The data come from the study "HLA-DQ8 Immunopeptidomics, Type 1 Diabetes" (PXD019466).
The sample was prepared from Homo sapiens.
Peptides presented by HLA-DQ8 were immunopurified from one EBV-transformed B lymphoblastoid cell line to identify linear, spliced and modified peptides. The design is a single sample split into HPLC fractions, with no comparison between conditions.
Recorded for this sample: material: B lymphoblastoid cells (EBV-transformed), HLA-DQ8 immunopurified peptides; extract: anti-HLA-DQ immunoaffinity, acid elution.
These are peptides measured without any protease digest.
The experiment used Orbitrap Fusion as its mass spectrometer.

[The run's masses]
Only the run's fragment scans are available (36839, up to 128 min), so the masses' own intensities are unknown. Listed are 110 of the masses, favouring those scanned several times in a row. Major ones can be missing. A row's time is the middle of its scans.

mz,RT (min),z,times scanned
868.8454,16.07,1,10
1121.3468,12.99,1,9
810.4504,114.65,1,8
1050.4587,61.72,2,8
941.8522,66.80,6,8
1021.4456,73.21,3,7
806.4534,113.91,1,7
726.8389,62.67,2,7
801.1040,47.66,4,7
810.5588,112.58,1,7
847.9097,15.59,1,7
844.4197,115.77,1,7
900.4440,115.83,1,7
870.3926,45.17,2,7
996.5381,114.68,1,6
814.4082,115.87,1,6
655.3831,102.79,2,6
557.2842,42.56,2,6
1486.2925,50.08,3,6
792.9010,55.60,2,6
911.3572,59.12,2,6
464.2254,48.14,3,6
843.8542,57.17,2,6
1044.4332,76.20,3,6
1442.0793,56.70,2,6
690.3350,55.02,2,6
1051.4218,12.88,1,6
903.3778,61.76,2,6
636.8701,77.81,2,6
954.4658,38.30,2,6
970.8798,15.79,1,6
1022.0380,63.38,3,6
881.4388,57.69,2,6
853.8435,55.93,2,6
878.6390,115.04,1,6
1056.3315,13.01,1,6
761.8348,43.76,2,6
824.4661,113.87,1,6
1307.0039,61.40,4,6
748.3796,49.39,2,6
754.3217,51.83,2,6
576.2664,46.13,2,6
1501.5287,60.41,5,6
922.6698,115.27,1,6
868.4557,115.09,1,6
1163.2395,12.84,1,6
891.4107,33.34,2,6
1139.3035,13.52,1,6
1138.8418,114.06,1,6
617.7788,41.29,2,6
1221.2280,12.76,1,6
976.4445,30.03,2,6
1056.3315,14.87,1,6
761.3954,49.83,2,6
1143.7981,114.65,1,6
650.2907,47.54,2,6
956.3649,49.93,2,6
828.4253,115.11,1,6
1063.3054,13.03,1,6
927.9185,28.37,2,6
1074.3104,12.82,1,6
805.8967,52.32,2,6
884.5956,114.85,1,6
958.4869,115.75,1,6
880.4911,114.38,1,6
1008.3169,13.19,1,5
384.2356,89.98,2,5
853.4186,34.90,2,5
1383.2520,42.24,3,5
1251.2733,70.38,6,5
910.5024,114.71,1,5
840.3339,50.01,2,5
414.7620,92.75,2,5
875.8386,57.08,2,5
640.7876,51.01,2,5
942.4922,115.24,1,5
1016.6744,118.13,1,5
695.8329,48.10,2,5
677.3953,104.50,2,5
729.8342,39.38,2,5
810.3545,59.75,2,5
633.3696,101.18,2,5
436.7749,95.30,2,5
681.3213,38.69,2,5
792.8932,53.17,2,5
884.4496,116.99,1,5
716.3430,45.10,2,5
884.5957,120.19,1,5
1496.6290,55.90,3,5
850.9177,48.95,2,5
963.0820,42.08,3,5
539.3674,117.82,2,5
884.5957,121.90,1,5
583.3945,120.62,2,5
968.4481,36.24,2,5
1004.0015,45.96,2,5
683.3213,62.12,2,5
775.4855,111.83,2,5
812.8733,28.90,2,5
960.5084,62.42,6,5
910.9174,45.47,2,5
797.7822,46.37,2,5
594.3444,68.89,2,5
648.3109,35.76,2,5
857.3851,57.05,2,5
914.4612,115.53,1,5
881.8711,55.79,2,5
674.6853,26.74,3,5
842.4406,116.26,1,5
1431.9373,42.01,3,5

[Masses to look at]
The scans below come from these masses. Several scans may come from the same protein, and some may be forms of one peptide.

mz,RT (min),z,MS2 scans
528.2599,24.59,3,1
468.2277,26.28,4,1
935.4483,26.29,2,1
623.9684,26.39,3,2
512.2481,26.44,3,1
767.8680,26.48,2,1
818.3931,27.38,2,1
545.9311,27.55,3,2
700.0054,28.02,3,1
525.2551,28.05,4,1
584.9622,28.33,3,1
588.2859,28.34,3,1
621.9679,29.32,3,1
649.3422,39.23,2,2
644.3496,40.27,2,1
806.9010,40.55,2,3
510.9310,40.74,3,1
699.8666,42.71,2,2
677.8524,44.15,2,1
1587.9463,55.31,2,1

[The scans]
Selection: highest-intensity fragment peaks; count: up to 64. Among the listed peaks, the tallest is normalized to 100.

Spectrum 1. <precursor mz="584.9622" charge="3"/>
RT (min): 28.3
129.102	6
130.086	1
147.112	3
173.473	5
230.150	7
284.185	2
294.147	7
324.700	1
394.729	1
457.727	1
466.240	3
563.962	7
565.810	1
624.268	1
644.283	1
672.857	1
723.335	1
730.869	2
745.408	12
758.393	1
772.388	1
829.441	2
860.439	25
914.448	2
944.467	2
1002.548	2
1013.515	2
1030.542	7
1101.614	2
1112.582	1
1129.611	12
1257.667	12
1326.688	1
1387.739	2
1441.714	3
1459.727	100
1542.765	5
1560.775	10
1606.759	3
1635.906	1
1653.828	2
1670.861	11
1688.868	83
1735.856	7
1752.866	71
Marked peaks: 147.112 y1+ +K; 294.147 y2+ +M[Oxidation]; 624.268 y5+ +QSD; 723.335 y6+ +V; 745.408 b6+; 860.439 b7+ +D; 466.240 b8++ +A; 1030.542 b9+ +V; 1129.611 b10+ +V; 1257.667 b11+ +Q; 672.857 b12++ +S; 1459.727 b13+ +D; 1606.759 b14+ +M[Oxidation]; 129.102 y1-H2O+; 130.086 y1-NH3+; 230.150 y2-CH4SO+; 829.441 y8-CH4SO+; 944.467 y9-CH4SO+; 914.448 b8-NH3+; 457.727 b8-NH3++; 1013.515 b9-NH3+; 1112.582 b10-NH3+; 1326.688 b12-H2O+; 1441.714 b13-H2O+; 1542.765 b14-CH4SO+; 1002.548 a9+; 1101.614 a10+; 1752.866 prec+
Best match: IGRRFDDAVVQSDM[Oxidation]K
Estimated confidence: firm

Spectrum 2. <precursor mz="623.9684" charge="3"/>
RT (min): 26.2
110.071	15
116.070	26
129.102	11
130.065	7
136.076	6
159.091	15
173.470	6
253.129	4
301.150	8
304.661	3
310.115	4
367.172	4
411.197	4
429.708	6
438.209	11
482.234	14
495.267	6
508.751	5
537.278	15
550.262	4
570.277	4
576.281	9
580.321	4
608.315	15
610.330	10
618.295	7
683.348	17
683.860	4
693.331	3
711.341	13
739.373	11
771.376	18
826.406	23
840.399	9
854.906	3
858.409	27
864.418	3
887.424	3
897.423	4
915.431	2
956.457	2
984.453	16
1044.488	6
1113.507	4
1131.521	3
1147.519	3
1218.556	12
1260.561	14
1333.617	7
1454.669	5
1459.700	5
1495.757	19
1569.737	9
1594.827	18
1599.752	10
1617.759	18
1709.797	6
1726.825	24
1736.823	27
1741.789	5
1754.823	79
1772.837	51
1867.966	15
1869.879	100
Marked peaks: 116.070 y1+ +P; 253.129 y2+ +H; 411.197 y4+ +GT; 482.234 y5+ +A; 610.330 y6+ +K; 739.373 y7+ +E; 826.406 y8+ +S; 550.262 y10++ +SW; 1333.617 y12+ +AY; 1569.737 y14+ +HV; 1741.789 y16+ +GD; 301.150 b3+ +KGD; 438.209 b4+ +H; 537.278 b5+ +V; 608.315 b6+ +A; 304.661 b6++; 771.376 b7+ +Y; 858.409 b8+ +S; 429.708 b8++; 1044.488 b9+ +W; 1131.521 b10+ +S; 1260.561 b11+ +E; 1459.700 b13+ +KA; 1617.759 b15+ +GT; 1754.823 b16+ +H; 840.399 b8-H2O+; 1113.507 b10-H2O+; 1599.752 b15-H2O+; 1736.823 b16-H2O+; 580.321 a6+; 1726.825 a16+; 618.295 prec-NH3+++; 1869.879 prec+; 310.115 int GDH; 367.172 int AGTH; 110.071 Imm-H; 136.076 Imm-Y; 159.091 Imm-W
Best match: KGDHVAYSWSEKAGTHP
Estimated confidence: firm

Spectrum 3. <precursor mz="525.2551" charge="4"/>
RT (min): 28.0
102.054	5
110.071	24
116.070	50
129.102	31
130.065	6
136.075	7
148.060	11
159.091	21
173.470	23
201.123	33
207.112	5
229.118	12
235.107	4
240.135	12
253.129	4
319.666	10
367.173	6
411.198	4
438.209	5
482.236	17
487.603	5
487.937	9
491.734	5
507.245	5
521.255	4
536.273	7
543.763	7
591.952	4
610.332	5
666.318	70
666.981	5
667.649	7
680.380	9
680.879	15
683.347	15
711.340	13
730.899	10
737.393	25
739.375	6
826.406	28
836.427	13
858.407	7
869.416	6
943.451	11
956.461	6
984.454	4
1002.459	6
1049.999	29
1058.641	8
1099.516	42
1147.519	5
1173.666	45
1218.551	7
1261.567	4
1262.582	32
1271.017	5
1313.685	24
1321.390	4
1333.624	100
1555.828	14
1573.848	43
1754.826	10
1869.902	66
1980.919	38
Compared with scan 2, this peptide measures about 228.11 Da heavier. Shared peaks include scan 2's y1+, y2+, y4+, y5+, y6+, y7+, y8+ and y12+. Shifted by that mass, divided by the ion's charge: that scan's b4+ to 666.318 (b6+ here), b6+ to 836.427 (b8+ here), b8++ to 543.763 (b10++ here).
Marked peaks: 116.070 y1+ +P; 253.129 y2+ +H; 411.198 y4+ +GT; 482.236 y5+ +A; 610.332 y6+ +K; 739.375 y7+ +E; 826.406 y8+ +S; 1099.516 y10+ +SW; 367.173 y10+++; 1262.582 y11+ +Y; 1333.624 y12+ +A; 1869.902 y17+; 666.981 y18+++ +E; 229.118 b2+ +VE; 666.318 b6+; 836.427 b8+ +VA; 543.763 b10++ +YS; 1980.919 y18-H2O+; 491.734 b9-NH3++; 201.123 a2+; 207.112 int AY-CO; 235.107 int AY; 438.209 int KGDH; 102.054 Imm-E; 110.071 Imm-H; 136.075 Imm-Y; 159.091 Imm-W
Best match: VEKGDHVAYSWSEKAGTHP
Estimated confidence: firm

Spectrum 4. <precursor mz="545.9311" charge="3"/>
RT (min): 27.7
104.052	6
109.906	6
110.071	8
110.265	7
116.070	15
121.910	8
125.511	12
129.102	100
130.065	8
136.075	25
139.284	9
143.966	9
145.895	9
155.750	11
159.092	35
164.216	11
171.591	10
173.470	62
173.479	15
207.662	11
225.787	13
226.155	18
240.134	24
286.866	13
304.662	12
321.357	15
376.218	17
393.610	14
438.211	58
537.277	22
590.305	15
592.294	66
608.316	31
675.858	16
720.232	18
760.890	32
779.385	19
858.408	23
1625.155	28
Against scan 2, the neutral mass is about 234.11 Da lighter. The peaks in common include that scan's b4+, b5+, b6+, b6++ and b8+. Moved by the same mass: scan 2's y6+ to 376.218 (y4+ here), y8+ to 592.294 (y6+ here).
Marked peaks: 376.218 y4+; 592.294 y6+ +SE; 438.211 b4+; 537.277 b5+ +V; 608.316 b6+ +A; 304.662 b6++; 858.408 b8+ +YS; 590.305 b6-H2O+; 110.071 Imm-H; 136.075 Imm-Y; 159.092 Imm-W
Best match: KGDHVAYSWSEKAGT
Estimated confidence: good

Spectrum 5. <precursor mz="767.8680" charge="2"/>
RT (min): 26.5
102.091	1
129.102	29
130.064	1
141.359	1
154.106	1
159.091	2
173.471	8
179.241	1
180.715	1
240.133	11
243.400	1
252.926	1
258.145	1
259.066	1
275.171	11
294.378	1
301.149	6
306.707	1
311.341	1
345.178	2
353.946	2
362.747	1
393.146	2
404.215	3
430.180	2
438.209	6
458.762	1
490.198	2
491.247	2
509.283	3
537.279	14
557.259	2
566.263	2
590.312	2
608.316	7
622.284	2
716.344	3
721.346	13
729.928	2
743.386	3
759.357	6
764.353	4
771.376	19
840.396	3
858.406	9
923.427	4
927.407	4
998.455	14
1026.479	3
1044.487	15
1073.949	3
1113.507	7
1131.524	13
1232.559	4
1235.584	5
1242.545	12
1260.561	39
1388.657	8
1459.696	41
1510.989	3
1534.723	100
Against scan 4, this peptide measures about 101.05 Da lighter. The peaks in common include that scan's b4+, b5+, b6+ and b8+. Moved by the same mass: scan 4's y4+ to 275.171 (y3+ here), y6+ to 491.247 (y5+ here).
Marked peaks: 275.171 y3+ +KAG; 404.215 y4+ +E; 491.247 y5+ +S; 764.353 y7+ +SW; 927.407 y8+ +Y; 998.455 y9+ +A; 301.149 b3+ +KGD; 438.209 b4+ +H; 537.279 b5+ +V; 608.316 b6+ +A; 771.376 b7+ +Y; 858.406 b8+ +S; 1044.487 b9+ +W; 1131.524 b10+ +S; 566.263 b10++; 1260.561 b11+ +E; 1388.657 b12+ +K; 1459.696 b13+ +A; 258.145 y3-NH3+; 840.396 b8-H2O+; 1026.479 b9-H2O+; 1113.507 b10-H2O+; 557.259 b10-H2O++; 1242.545 b11-H2O+; 721.346 b13-H2O++; 509.283 a5+; 743.386 a7+; 1232.559 a11+; 759.357 prec-NH3++; 1534.723 prec+; 345.178 int SEK; 159.091 Imm-W
Best match: KGDHVAYSWSEKAG
Estimated confidence: firm

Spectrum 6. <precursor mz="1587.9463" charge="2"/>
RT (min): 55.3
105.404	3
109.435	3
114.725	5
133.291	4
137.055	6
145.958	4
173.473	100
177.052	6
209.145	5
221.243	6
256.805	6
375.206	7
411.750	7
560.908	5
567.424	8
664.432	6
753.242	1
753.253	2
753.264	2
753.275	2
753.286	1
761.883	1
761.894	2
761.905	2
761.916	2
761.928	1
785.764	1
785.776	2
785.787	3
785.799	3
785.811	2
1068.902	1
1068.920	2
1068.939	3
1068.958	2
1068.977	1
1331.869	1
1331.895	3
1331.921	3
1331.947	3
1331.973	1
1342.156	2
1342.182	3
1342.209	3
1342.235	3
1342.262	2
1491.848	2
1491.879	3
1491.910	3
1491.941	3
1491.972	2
Marked peaks: no ion series assigned
Best match: unknown

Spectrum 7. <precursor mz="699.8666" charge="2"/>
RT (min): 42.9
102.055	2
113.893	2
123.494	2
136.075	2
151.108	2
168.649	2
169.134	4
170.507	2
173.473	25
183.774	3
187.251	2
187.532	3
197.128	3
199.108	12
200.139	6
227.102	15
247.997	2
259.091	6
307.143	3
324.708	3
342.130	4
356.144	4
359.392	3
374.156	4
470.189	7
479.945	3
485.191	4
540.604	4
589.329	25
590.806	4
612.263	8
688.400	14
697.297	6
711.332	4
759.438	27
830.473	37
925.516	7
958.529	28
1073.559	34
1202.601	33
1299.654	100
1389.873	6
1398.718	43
Marked peaks: 589.329 y5+; 688.400 y6+ +V; 759.438 y7+ +A; 830.473 y8+ +A; 958.529 y9+ +Q; 1073.559 y10+ +D; 1202.601 y11+ +E; 1299.654 y12+ +P; 197.128 b2+ +VP; 711.332 b7+; 102.055 y1-H2O+; 169.134 a2+; 1398.718 prec+; 199.108 int PE-CO; 227.102 int PE; 342.130 int PED; 470.189 int PEDQ; 612.263 int PEDQAA
Best match: VPEDQAAVALERT
Estimated confidence: firm

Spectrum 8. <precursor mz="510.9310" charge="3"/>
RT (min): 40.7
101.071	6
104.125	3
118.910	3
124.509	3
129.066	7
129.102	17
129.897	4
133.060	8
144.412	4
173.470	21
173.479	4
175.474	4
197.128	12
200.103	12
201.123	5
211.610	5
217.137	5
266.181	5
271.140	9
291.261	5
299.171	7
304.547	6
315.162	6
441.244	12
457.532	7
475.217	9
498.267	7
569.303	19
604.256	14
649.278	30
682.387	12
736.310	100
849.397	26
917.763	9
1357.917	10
Marked peaks: 133.060 y1+ +N; 649.278 y6+; 736.310 y7+ +S; 849.397 y8+ +L; 129.066 b2+ +GA; 200.103 b3+ +A; 299.171 b4+ +V; 498.267 b6+ +QA; 569.303 b7+ +A; 682.387 b8+ +I; 101.071 a2+; 201.123 int LS; 271.140 int QAA
Best match: GAAVQAAILSGDKSEN
Estimated confidence: firm

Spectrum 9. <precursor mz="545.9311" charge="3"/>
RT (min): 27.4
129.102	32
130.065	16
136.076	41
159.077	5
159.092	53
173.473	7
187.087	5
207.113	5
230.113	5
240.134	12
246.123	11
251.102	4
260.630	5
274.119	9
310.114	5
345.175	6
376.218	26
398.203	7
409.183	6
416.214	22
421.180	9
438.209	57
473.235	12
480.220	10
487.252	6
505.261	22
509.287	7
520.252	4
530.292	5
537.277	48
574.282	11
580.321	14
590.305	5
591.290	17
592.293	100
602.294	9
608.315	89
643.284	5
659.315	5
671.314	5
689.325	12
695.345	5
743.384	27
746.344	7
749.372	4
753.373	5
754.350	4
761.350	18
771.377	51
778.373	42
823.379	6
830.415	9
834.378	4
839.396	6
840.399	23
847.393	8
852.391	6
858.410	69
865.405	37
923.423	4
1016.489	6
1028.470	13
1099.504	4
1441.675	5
Same precursor as scan 4 and at about the same time. The peaks in common include scan 4's b4+, b5+, b6+, b8+, y4+ and y6+.
Marked peaks: 376.218 y4+; 505.261 y5+ +E; 592.293 y6+ +S; 778.373 y7+ +W; 865.405 y8+ +S; 1028.470 y9+ +Y; 1099.504 y10+ +A; 754.350 y14++; 438.209 b4+; 537.277 b5+ +V; 608.315 b6+ +A; 771.377 b7+ +Y; 858.410 b8+ +S; 159.077 y2-H2O+; 230.113 y3-H2O+; 487.252 y5-H2O+; 574.282 y6-H2O+; 761.350 y7-NH3+; 847.393 y8-H2O+; 659.315 y12-H2O++; 421.180 b4-NH3+; 520.252 b5-NH3+; 260.630 b5-NH3++; 590.305 b6-H2O+; 591.290 b6-NH3+; 753.373 b7-H2O+; 840.399 b8-H2O+; 1441.675 b13-H2O+; 580.321 a6+; 743.384 a7+; 830.415 a8+; 246.123 int SW-CO; 251.102 int YS; 274.119 int SW; 310.114 int GDH; 345.175 int SEK; 409.183 int GDHV; 416.214 int SEKA; 136.076 Imm-Y; 159.092 Imm-W
Best match: KGDHVAYSWSEKAGT
Estimated confidence: firm

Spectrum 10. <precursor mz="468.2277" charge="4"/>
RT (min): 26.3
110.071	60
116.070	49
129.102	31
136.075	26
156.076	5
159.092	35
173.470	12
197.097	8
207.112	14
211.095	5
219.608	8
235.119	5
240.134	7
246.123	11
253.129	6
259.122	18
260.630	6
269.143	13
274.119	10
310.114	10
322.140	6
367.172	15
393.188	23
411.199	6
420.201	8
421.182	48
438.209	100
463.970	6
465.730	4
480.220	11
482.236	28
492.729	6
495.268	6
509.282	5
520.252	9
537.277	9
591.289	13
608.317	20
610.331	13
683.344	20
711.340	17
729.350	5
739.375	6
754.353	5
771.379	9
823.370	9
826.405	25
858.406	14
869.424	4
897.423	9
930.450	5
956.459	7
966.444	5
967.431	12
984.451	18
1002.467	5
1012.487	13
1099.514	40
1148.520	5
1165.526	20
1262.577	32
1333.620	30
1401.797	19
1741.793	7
Same neutral mass as scan 2, in a different charge state and at about the same time. Shared peaks include that scan's y2+, y4+, y5+, y6+, y7+, y8+, y12+ and y16+.
Marked peaks: 116.070 y1+ +P; 253.129 y2+ +H; 411.199 y4+ +GT; 482.236 y5+ +A; 610.331 y6+ +K; 739.375 y7+ +E; 826.405 y8+ +S; 1012.487 y9+ +W; 1099.514 y10+ +S; 367.172 y10+++; 1262.577 y11+ +Y; 1333.620 y12+ +A; 1741.793 y16+; 438.209 b4+; 219.608 b4++; 537.277 b5+ +V; 269.143 b5++; 608.317 b6+ +A; 771.379 b7+ +Y; 858.406 b8+ +S; 235.119 y2-H2O+; 393.188 y4-H2O+; 197.097 y4-H2O++; 420.201 b4-H2O+; 421.182 b4-NH3+; 211.095 b4-NH3++; 520.252 b5-NH3+; 260.630 b5-NH3++; 591.289 b6-NH3+; 754.353 b7-NH3+; 509.282 a5+; 463.970 prec-NH3++++; 246.123 int SW-CO; 274.119 int SW; 310.114 int GDH; 322.140 int AYS; 110.071 Imm-H; 136.075 Imm-Y; 159.092 Imm-W
Best match: KGDHVAYSWSEKAGTHP
Estimated confidence: firm

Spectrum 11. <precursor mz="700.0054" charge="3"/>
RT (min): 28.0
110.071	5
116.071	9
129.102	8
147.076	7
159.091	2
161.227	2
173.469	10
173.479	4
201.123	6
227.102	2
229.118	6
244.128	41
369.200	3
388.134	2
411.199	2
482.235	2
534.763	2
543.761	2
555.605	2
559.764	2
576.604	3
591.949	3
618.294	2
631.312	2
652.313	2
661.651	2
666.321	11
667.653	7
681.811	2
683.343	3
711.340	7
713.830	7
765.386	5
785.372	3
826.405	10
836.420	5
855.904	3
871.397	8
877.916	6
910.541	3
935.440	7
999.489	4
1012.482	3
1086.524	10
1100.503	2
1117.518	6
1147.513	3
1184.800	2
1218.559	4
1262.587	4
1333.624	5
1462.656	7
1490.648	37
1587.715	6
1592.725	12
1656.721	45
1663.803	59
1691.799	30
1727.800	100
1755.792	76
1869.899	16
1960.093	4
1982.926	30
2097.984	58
Same neutral mass as scan 3, at another charge and at about the same time. Shared peaks include that scan's b10++, y1+, y4+, y5+, y8+, y11+, y12+ and y17+.
Marked peaks: 116.071 y1+ +P; 411.199 y4+ +GTH; 482.235 y5+ +A; 826.405 y8+ +SEK; 1012.482 y9+ +W; 1262.587 y11+ +YS; 1333.624 y12+ +A; 785.372 y14++ +HV; 871.397 y16++ +GD; 1869.899 y17+ +K; 935.440 y17++; 229.118 b2+ +VE; 666.321 b6+; 765.386 b7+ +V; 836.420 b8+ +A; 999.489 b9+ +Y; 1086.524 b10+ +S; 543.761 b10++; 1982.926 b18+; 534.763 b10-H2O++; 1727.800 b16-NH3+; 201.123 a2+; 2097.984 prec+; 110.071 Imm-H; 159.091 Imm-W
Best match: VEKGDHVAYSWSEKAGTHP
Estimated confidence: firm

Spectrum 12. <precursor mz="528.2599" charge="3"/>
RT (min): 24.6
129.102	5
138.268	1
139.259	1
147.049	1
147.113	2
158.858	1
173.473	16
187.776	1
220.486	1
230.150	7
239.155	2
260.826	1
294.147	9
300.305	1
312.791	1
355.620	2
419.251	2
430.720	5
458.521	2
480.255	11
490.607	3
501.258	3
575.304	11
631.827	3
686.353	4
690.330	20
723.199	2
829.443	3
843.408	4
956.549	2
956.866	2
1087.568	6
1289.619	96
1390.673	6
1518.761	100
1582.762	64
Against scan 1, this peptide measures about 170.11 Da lighter. The peaks in common include scan 1's y1+ and y2+. Moved by the same mass: scan 1's b6+ to 575.304 (b4+ here), b7+ to 690.330 (b5+ here), b11+ to 1087.568 (b9+ here), b13+ to 1289.619 (b11+ here).
Marked peaks: 147.113 y1+ +K; 294.147 y2+ +M[Oxidation]; 575.304 b4+; 690.330 b5+ +D; 430.720 b7++ +AV; 480.255 b8++ +V; 1087.568 b9+ +Q; 1289.619 b11+ +SD; 129.102 y1-H2O+; 230.150 y2-CH4SO+; 829.443 y8-CH4SO+; 843.408 b7-NH3+; 1582.762 prec+
Best match: RRFDDAVVQSDM[Oxidation]K
Estimated confidence: firm

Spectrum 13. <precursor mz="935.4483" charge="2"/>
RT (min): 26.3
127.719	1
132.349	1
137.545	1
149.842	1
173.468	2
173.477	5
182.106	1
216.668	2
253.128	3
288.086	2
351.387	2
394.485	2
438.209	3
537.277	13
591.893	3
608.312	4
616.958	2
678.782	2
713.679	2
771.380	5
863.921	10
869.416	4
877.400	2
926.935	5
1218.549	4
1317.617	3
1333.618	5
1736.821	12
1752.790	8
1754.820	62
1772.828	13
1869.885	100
The same neutral mass as scan 10, in a different charge state and at about the same time. The peaks in common include that scan's b4+, b5+, b6+, b7+, y2+ and y12+.
Marked peaks: 253.128 y2+ +HP; 1333.618 y12+; 438.209 b4+; 537.277 b5+ +V; 608.312 b6+ +A; 771.380 b7+ +Y; 1754.820 b16+; 1736.821 b16-H2O+; 926.935 prec-NH3++; 1869.885 prec+
Best match: KGDHVAYSWSEKAGTHP
Estimated confidence: good

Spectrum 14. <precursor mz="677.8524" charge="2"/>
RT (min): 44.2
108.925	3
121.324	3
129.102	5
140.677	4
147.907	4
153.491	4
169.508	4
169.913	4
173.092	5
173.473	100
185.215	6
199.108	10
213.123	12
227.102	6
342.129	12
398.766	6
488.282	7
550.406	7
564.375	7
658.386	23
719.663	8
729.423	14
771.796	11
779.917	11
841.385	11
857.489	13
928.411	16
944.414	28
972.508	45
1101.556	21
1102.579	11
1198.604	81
Marked peaks: 488.282 y4+; 658.386 y6+ +AV; 729.423 y7+ +A; 857.489 y8+ +Q; 972.508 y9+ +D; 1101.556 y10+ +E; 1198.604 y11+ +P; 129.102 a2+; 199.108 int PE-CO; 227.102 int PE; 342.129 int PED
Best match: GVPEDQAAVALER
Estimated confidence: firm

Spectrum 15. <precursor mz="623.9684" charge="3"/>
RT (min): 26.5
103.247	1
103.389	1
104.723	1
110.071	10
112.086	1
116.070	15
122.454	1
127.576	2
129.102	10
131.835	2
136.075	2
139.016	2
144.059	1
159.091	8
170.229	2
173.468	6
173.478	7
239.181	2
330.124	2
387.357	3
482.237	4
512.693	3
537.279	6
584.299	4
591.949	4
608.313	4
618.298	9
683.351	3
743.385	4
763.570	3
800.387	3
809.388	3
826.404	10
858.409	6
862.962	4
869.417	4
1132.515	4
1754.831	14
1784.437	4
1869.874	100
The same precursor as scan 2 and at about the same time. Recurring here: that scan's b5+, b6+, b8+, b16+, y1+, y5+ and y8+.
Marked peaks: 116.070 y1+ +P; 482.237 y5+; 826.404 y8+ +SEK; 537.279 b5+; 608.313 b6+ +A; 858.409 b8+ +YS; 809.388 b15++; 1754.831 b16+ +H; 800.387 b15-H2O++; 618.298 prec-NH3+++; 110.071 Imm-H; 136.075 Imm-Y; 159.091 Imm-W
Best match: KGDHVAYSWSEKAGTHP
Estimated confidence: good

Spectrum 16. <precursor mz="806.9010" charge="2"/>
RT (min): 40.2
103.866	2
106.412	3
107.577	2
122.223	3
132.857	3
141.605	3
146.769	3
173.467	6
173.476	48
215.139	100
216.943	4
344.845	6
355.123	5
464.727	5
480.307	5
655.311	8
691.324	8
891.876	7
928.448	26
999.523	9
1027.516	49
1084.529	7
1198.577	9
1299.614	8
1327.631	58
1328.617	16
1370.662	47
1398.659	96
Marked peaks: 215.139 y2+ +PV; 928.448 b8+; 464.727 b8++; 1027.516 b9+ +V; 1084.529 b10+ +G; 1198.577 b11+ +N; 1327.631 b12+ +E; 1398.659 b13+ +A; 655.311 b12-H2O++; 691.324 b13-NH3++; 999.523 a9+; 1370.662 a13+
Best match: EQREGSLQVGNEAPV
Estimated confidence: good

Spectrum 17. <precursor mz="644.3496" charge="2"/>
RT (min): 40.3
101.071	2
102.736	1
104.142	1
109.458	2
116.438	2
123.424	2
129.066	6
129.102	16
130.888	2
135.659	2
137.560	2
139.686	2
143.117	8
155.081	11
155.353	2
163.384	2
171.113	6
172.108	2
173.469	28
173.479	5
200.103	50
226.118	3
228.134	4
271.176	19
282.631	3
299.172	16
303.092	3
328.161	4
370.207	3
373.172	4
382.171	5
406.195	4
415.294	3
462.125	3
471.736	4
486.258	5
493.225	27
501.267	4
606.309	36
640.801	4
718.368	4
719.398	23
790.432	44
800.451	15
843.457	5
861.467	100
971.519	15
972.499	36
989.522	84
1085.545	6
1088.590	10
Against scan 8, the neutral mass is about 243.09 Da lighter. The peaks in common include that scan's b2+, b3+ and b4+. Shifted by that mass: that scan's y6+ to 406.195 (y4+ here), y7+ to 493.225 (y5+ here), y8+ to 606.309 (y6+ here).
Marked peaks: 406.195 y4+; 493.225 y5+ +S; 606.309 y6+ +L; 719.398 y7+ +I; 790.432 y8+ +A; 861.467 y9+ +A; 989.522 y10+ +Q; 1088.590 y11+ +V; 129.066 b2+ +GA; 200.103 b3+ +A; 299.172 b4+ +V; 843.457 y9-H2O+; 971.519 y10-H2O+; 972.499 y10-NH3+; 486.258 y10-H2O++; 101.071 a2+; 172.108 a3+; 271.176 a4+; 143.117 int AV-CO; 171.113 int AV; 228.134 int VQ; 370.207 int AAVQ; 373.172 int LSGD
Best match: GAAVQAAILSGDKS
Estimated confidence: firm

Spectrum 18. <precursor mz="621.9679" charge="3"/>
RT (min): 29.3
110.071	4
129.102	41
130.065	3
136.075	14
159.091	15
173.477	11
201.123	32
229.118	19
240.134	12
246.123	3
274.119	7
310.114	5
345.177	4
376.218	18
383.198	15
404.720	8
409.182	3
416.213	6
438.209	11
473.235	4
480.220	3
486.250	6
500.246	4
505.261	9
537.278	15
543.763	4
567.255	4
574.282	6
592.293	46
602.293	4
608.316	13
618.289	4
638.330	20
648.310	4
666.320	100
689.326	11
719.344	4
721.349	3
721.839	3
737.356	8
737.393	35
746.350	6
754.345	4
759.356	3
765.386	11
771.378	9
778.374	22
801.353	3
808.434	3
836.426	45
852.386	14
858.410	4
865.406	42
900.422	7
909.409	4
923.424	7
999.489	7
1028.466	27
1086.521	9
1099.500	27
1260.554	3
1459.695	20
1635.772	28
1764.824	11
Against scan 4, the neutral mass is about 228.11 Da heavier. Recurring here: that scan's y4+ and y6+. Moved by the same mass: that scan's b4+ to 666.320 (b6+ here), b5+ to 765.386 (b7+ here), b6+ to 836.426 (b8+ here), b8+ to 1086.521 (b10+ here).
Marked peaks: 376.218 y4+; 505.261 y5+ +E; 592.293 y6+ +S; 778.374 y7+ +W; 865.406 y8+ +S; 1028.466 y9+ +Y; 1099.500 y10+ +A; 754.345 y14++; 1635.772 y15+ +K; 1764.824 y16+ +E; 229.118 b2+ +VE; 666.320 b6+; 765.386 b7+ +V; 383.198 b7++; 836.426 b8+ +A; 999.489 b9+ +Y; 500.246 b9++; 1086.521 b10+ +S; 543.763 b10++; 574.282 y6-H2O+; 648.310 b6-H2O+; 201.123 a2+; 737.393 a7+; 808.434 a8+; 246.123 int SW-CO; 274.119 int SW; 310.114 int GDH; 345.177 int SEK; 409.182 int GDHV; 416.213 int SEKA; 438.209 int KGDH; 110.071 Imm-H; 136.075 Imm-Y; 159.091 Imm-W
Best match: VEKGDHVAYSWSEKAGT
Estimated confidence: firm

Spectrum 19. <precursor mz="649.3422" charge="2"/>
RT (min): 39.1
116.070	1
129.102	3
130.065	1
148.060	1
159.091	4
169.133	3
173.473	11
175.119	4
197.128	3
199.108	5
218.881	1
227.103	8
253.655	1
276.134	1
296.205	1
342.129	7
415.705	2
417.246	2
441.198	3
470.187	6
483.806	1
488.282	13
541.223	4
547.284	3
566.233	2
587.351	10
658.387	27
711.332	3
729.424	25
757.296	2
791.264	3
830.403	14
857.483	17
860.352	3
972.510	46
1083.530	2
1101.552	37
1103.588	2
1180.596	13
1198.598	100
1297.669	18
Against scan 14, the neutral mass is about 57.02 Da lighter. Recurring here: scan 14's y4+, y6+, y7+, y8+, y9+, y10+ and y11+.
Marked peaks: 175.119 y1+ +R; 417.246 y3+ +LE; 488.282 y4+ +A; 587.351 y5+ +V; 658.387 y6+ +A; 729.424 y7+ +A; 857.483 y8+ +Q; 972.510 y9+ +D; 1101.552 y10+ +E; 1198.598 y11+ +P; 197.128 b2+ +VP; 441.198 b4+ +ED; 711.332 b7+ +QAA; 1180.596 y11-H2O+; 169.133 a2+; 1297.669 prec+; 199.108 int PE-CO; 227.103 int PE; 342.129 int PED; 470.187 int PEDQ; 541.223 int PEDQA
Best match: VPEDQAAVALER
Estimated confidence: firm

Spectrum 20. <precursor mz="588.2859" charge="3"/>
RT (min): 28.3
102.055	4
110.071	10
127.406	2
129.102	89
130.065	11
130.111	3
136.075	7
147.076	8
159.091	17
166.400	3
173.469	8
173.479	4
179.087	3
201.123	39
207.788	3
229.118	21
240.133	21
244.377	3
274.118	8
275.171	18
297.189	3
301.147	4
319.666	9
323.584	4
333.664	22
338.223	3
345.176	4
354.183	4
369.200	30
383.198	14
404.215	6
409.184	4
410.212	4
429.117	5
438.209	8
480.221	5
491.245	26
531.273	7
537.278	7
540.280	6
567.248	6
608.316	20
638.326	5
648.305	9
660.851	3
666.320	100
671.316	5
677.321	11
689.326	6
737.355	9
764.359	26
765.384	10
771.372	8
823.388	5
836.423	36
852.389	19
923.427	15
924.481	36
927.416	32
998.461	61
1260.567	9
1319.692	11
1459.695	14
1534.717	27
Relative to scan 18, the neutral mass is about 101.05 Da lighter. Recurring here: that scan's b2+, b6+, b7+, b7++ and b8+. Moved by the same mass: scan 18's y4+ to 275.171 (y3+ here), y5+ to 404.215 (y4+ here), y6+ to 491.245 (y5+ here), y7+ to 677.321 (y6+ here), y8+ to 764.359 (y7+ here).
Marked peaks: 147.076 y2+ +AG; 275.171 y3+ +K; 404.215 y4+ +E; 491.245 y5+ +S; 677.321 y6+ +W; 764.359 y7+ +S; 927.416 y8+ +Y; 998.461 y9+ +A; 1534.717 y14+; 229.118 b2+ +VE; 666.320 b6+; 333.664 b6++; 765.384 b7+ +V; 383.198 b7++; 836.423 b8+ +A; 823.388 y15-H2O++; 648.305 b6-H2O+; 671.316 b12-H2O++; 201.123 a2+; 638.326 a6+; 274.118 int SW; 301.147 int KGD; 345.176 int SEK; 409.184 int GDHV; 438.209 int KGDH; 102.055 Imm-E; 110.071 Imm-H; 136.075 Imm-Y; 159.091 Imm-W
Best match: VEKGDHVAYSWSEKAG
Estimated confidence: firm

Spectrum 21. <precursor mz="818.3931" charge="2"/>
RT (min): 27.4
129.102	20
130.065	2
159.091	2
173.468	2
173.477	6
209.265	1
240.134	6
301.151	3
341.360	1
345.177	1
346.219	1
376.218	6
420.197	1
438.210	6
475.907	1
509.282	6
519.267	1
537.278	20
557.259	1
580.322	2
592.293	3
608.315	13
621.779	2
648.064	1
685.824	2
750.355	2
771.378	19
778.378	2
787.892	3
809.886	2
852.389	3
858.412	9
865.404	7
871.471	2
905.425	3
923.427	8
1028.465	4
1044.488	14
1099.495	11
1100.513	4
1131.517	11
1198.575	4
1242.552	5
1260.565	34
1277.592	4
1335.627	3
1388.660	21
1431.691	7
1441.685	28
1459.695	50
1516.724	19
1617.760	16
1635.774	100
Same neutral mass as scan 4, in a different charge state and at about the same time. Recurring here: that scan's b4+, b5+, b6+, b8+, y4+ and y6+.
Marked peaks: 376.218 y4+; 592.293 y6+ +SE; 778.378 y7+ +W; 865.404 y8+ +S; 1028.465 y9+ +Y; 1099.495 y10+ +A; 1198.575 y11+ +V; 1335.627 y12+ +H; 301.151 b3+ +KGD; 438.210 b4+ +H; 537.278 b5+ +V; 608.315 b6+ +A; 771.378 b7+ +Y; 858.412 b8+ +S; 1044.488 b9+ +W; 1131.517 b10+ +S; 1260.565 b11+ +E; 1388.660 b12+ +K; 1459.695 b13+ +A; 1516.724 b14+ +G; 420.197 b4-H2O+; 519.267 b5-H2O+; 557.259 b10-H2O++; 1242.552 b11-H2O+; 621.779 b11-H2O++; 685.824 b12-H2O++; 1441.685 b13-H2O+; 750.355 b14-NH3++; 509.282 a5+; 580.322 a6+; 809.886 prec-NH3++; 1635.774 prec+; 345.177 int SEK; 159.091 Imm-W
Best match: KGDHVAYSWSEKAGT
Estimated confidence: firm

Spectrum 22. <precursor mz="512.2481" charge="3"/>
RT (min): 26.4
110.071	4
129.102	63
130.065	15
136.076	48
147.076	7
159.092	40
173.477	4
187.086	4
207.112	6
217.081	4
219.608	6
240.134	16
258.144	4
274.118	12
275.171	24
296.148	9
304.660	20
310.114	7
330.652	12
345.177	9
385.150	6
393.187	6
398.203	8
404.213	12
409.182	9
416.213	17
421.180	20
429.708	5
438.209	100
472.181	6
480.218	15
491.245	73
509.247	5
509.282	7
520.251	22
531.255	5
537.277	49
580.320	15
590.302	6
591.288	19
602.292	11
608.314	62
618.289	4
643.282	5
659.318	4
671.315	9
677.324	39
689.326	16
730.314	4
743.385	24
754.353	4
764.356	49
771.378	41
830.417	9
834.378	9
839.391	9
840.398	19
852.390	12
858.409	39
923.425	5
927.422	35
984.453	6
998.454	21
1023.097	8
The same neutral mass as scan 5, in a different charge state and at about the same time. The peaks in common include scan 5's b7+, b8+, y3+, y4+, y5+, y7+, y8+ and y9+.
Marked peaks: 147.076 y2+ +AG; 275.171 y3+ +K; 404.213 y4+ +E; 491.245 y5+ +S; 677.324 y6+ +W; 764.356 y7+ +S; 927.422 y8+ +Y; 998.454 y9+ +A; 438.209 b4+; 219.608 b4++; 537.277 b5+ +V; 608.314 b6+ +A; 304.660 b6++; 771.378 b7+ +Y; 858.409 b8+ +S; 429.708 b8++; 258.144 y3-NH3+; 659.318 y6-H2O+; 330.652 y6-NH3++; 421.180 b4-NH3+; 520.251 b5-NH3+; 590.302 b6-H2O+; 591.288 b6-NH3+; 296.148 b6-NH3++; 754.353 b7-NH3+; 840.398 b8-H2O+; 509.282 a5+; 580.320 a6+; 743.385 a7+; 830.417 a8+; 217.081 int SE; 274.118 int SW; 310.114 int GDH; 345.177 int SEK; 409.182 int GDHV; 416.213 int SEKA; 531.255 int WSEK; 110.071 Imm-H; 136.076 Imm-Y; 159.092 Imm-W
Best match: KGDHVAYSWSEKAG
Estimated confidence: firm

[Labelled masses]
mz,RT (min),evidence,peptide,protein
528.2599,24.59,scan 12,RRFDDAVVQSDM[Oxidation]K,HSPA8
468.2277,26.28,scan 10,KGDHVAYSWSEKAGTHP,SLAMF1
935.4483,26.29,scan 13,KGDHVAYSWSEKAGTHP,SLAMF1
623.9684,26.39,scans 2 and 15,KGDHVAYSWSEKAGTHP,SLAMF1
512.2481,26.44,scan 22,KGDHVAYSWSEKAG,SLAMF1
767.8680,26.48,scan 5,KGDHVAYSWSEKAG,SLAMF1
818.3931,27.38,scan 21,KGDHVAYSWSEKAGT,SLAMF1
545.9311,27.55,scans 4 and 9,KGDHVAYSWSEKAGT,SLAMF1
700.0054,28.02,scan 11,VEKGDHVAYSWSEKAGTHP,SLAMF1
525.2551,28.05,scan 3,VEKGDHVAYSWSEKAGTHP,SLAMF1
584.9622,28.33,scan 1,IGRRFDDAVVQSDM[Oxidation]K,HSPA8
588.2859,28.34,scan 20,VEKGDHVAYSWSEKAG,SLAMF1
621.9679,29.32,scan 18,VEKGDHVAYSWSEKAGT,SLAMF1
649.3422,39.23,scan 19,VPEDQAAVALER,AGRN
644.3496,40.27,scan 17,GAAVQAAILSGDKS,HSPA8
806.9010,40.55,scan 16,EQREGSLQVGNEAPV,AGRN
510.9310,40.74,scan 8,GAAVQAAILSGDKSEN,HSPA8
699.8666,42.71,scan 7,VPEDQAAVALERT,AGRN
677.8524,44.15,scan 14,GVPEDQAAVALER,AGRN
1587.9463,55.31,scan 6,unknown,-

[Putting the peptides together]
- Scans 1, 8, 12 and 17: 4 peptides of Heat shock cognate 71 kDa protein (HSPA8, P11142). These scans cover residues 74-88 and 372-387 of its 646 residues.
- Scans 2, 3, 4, 5, 9, 10, 11, 13, 15, 18, 20, 21 and 22: 6 peptides of Signaling lymphocytic activation molecule (SLAMF1, Q13291). These scans cover residues 166-184 of its 335 residues.
- Scans 7, 14, 16 and 19: 4 peptides of Agrin (AGRN, O00468). These scans cover residues 1497-1510 and 1983-1997 of its 2068 residues.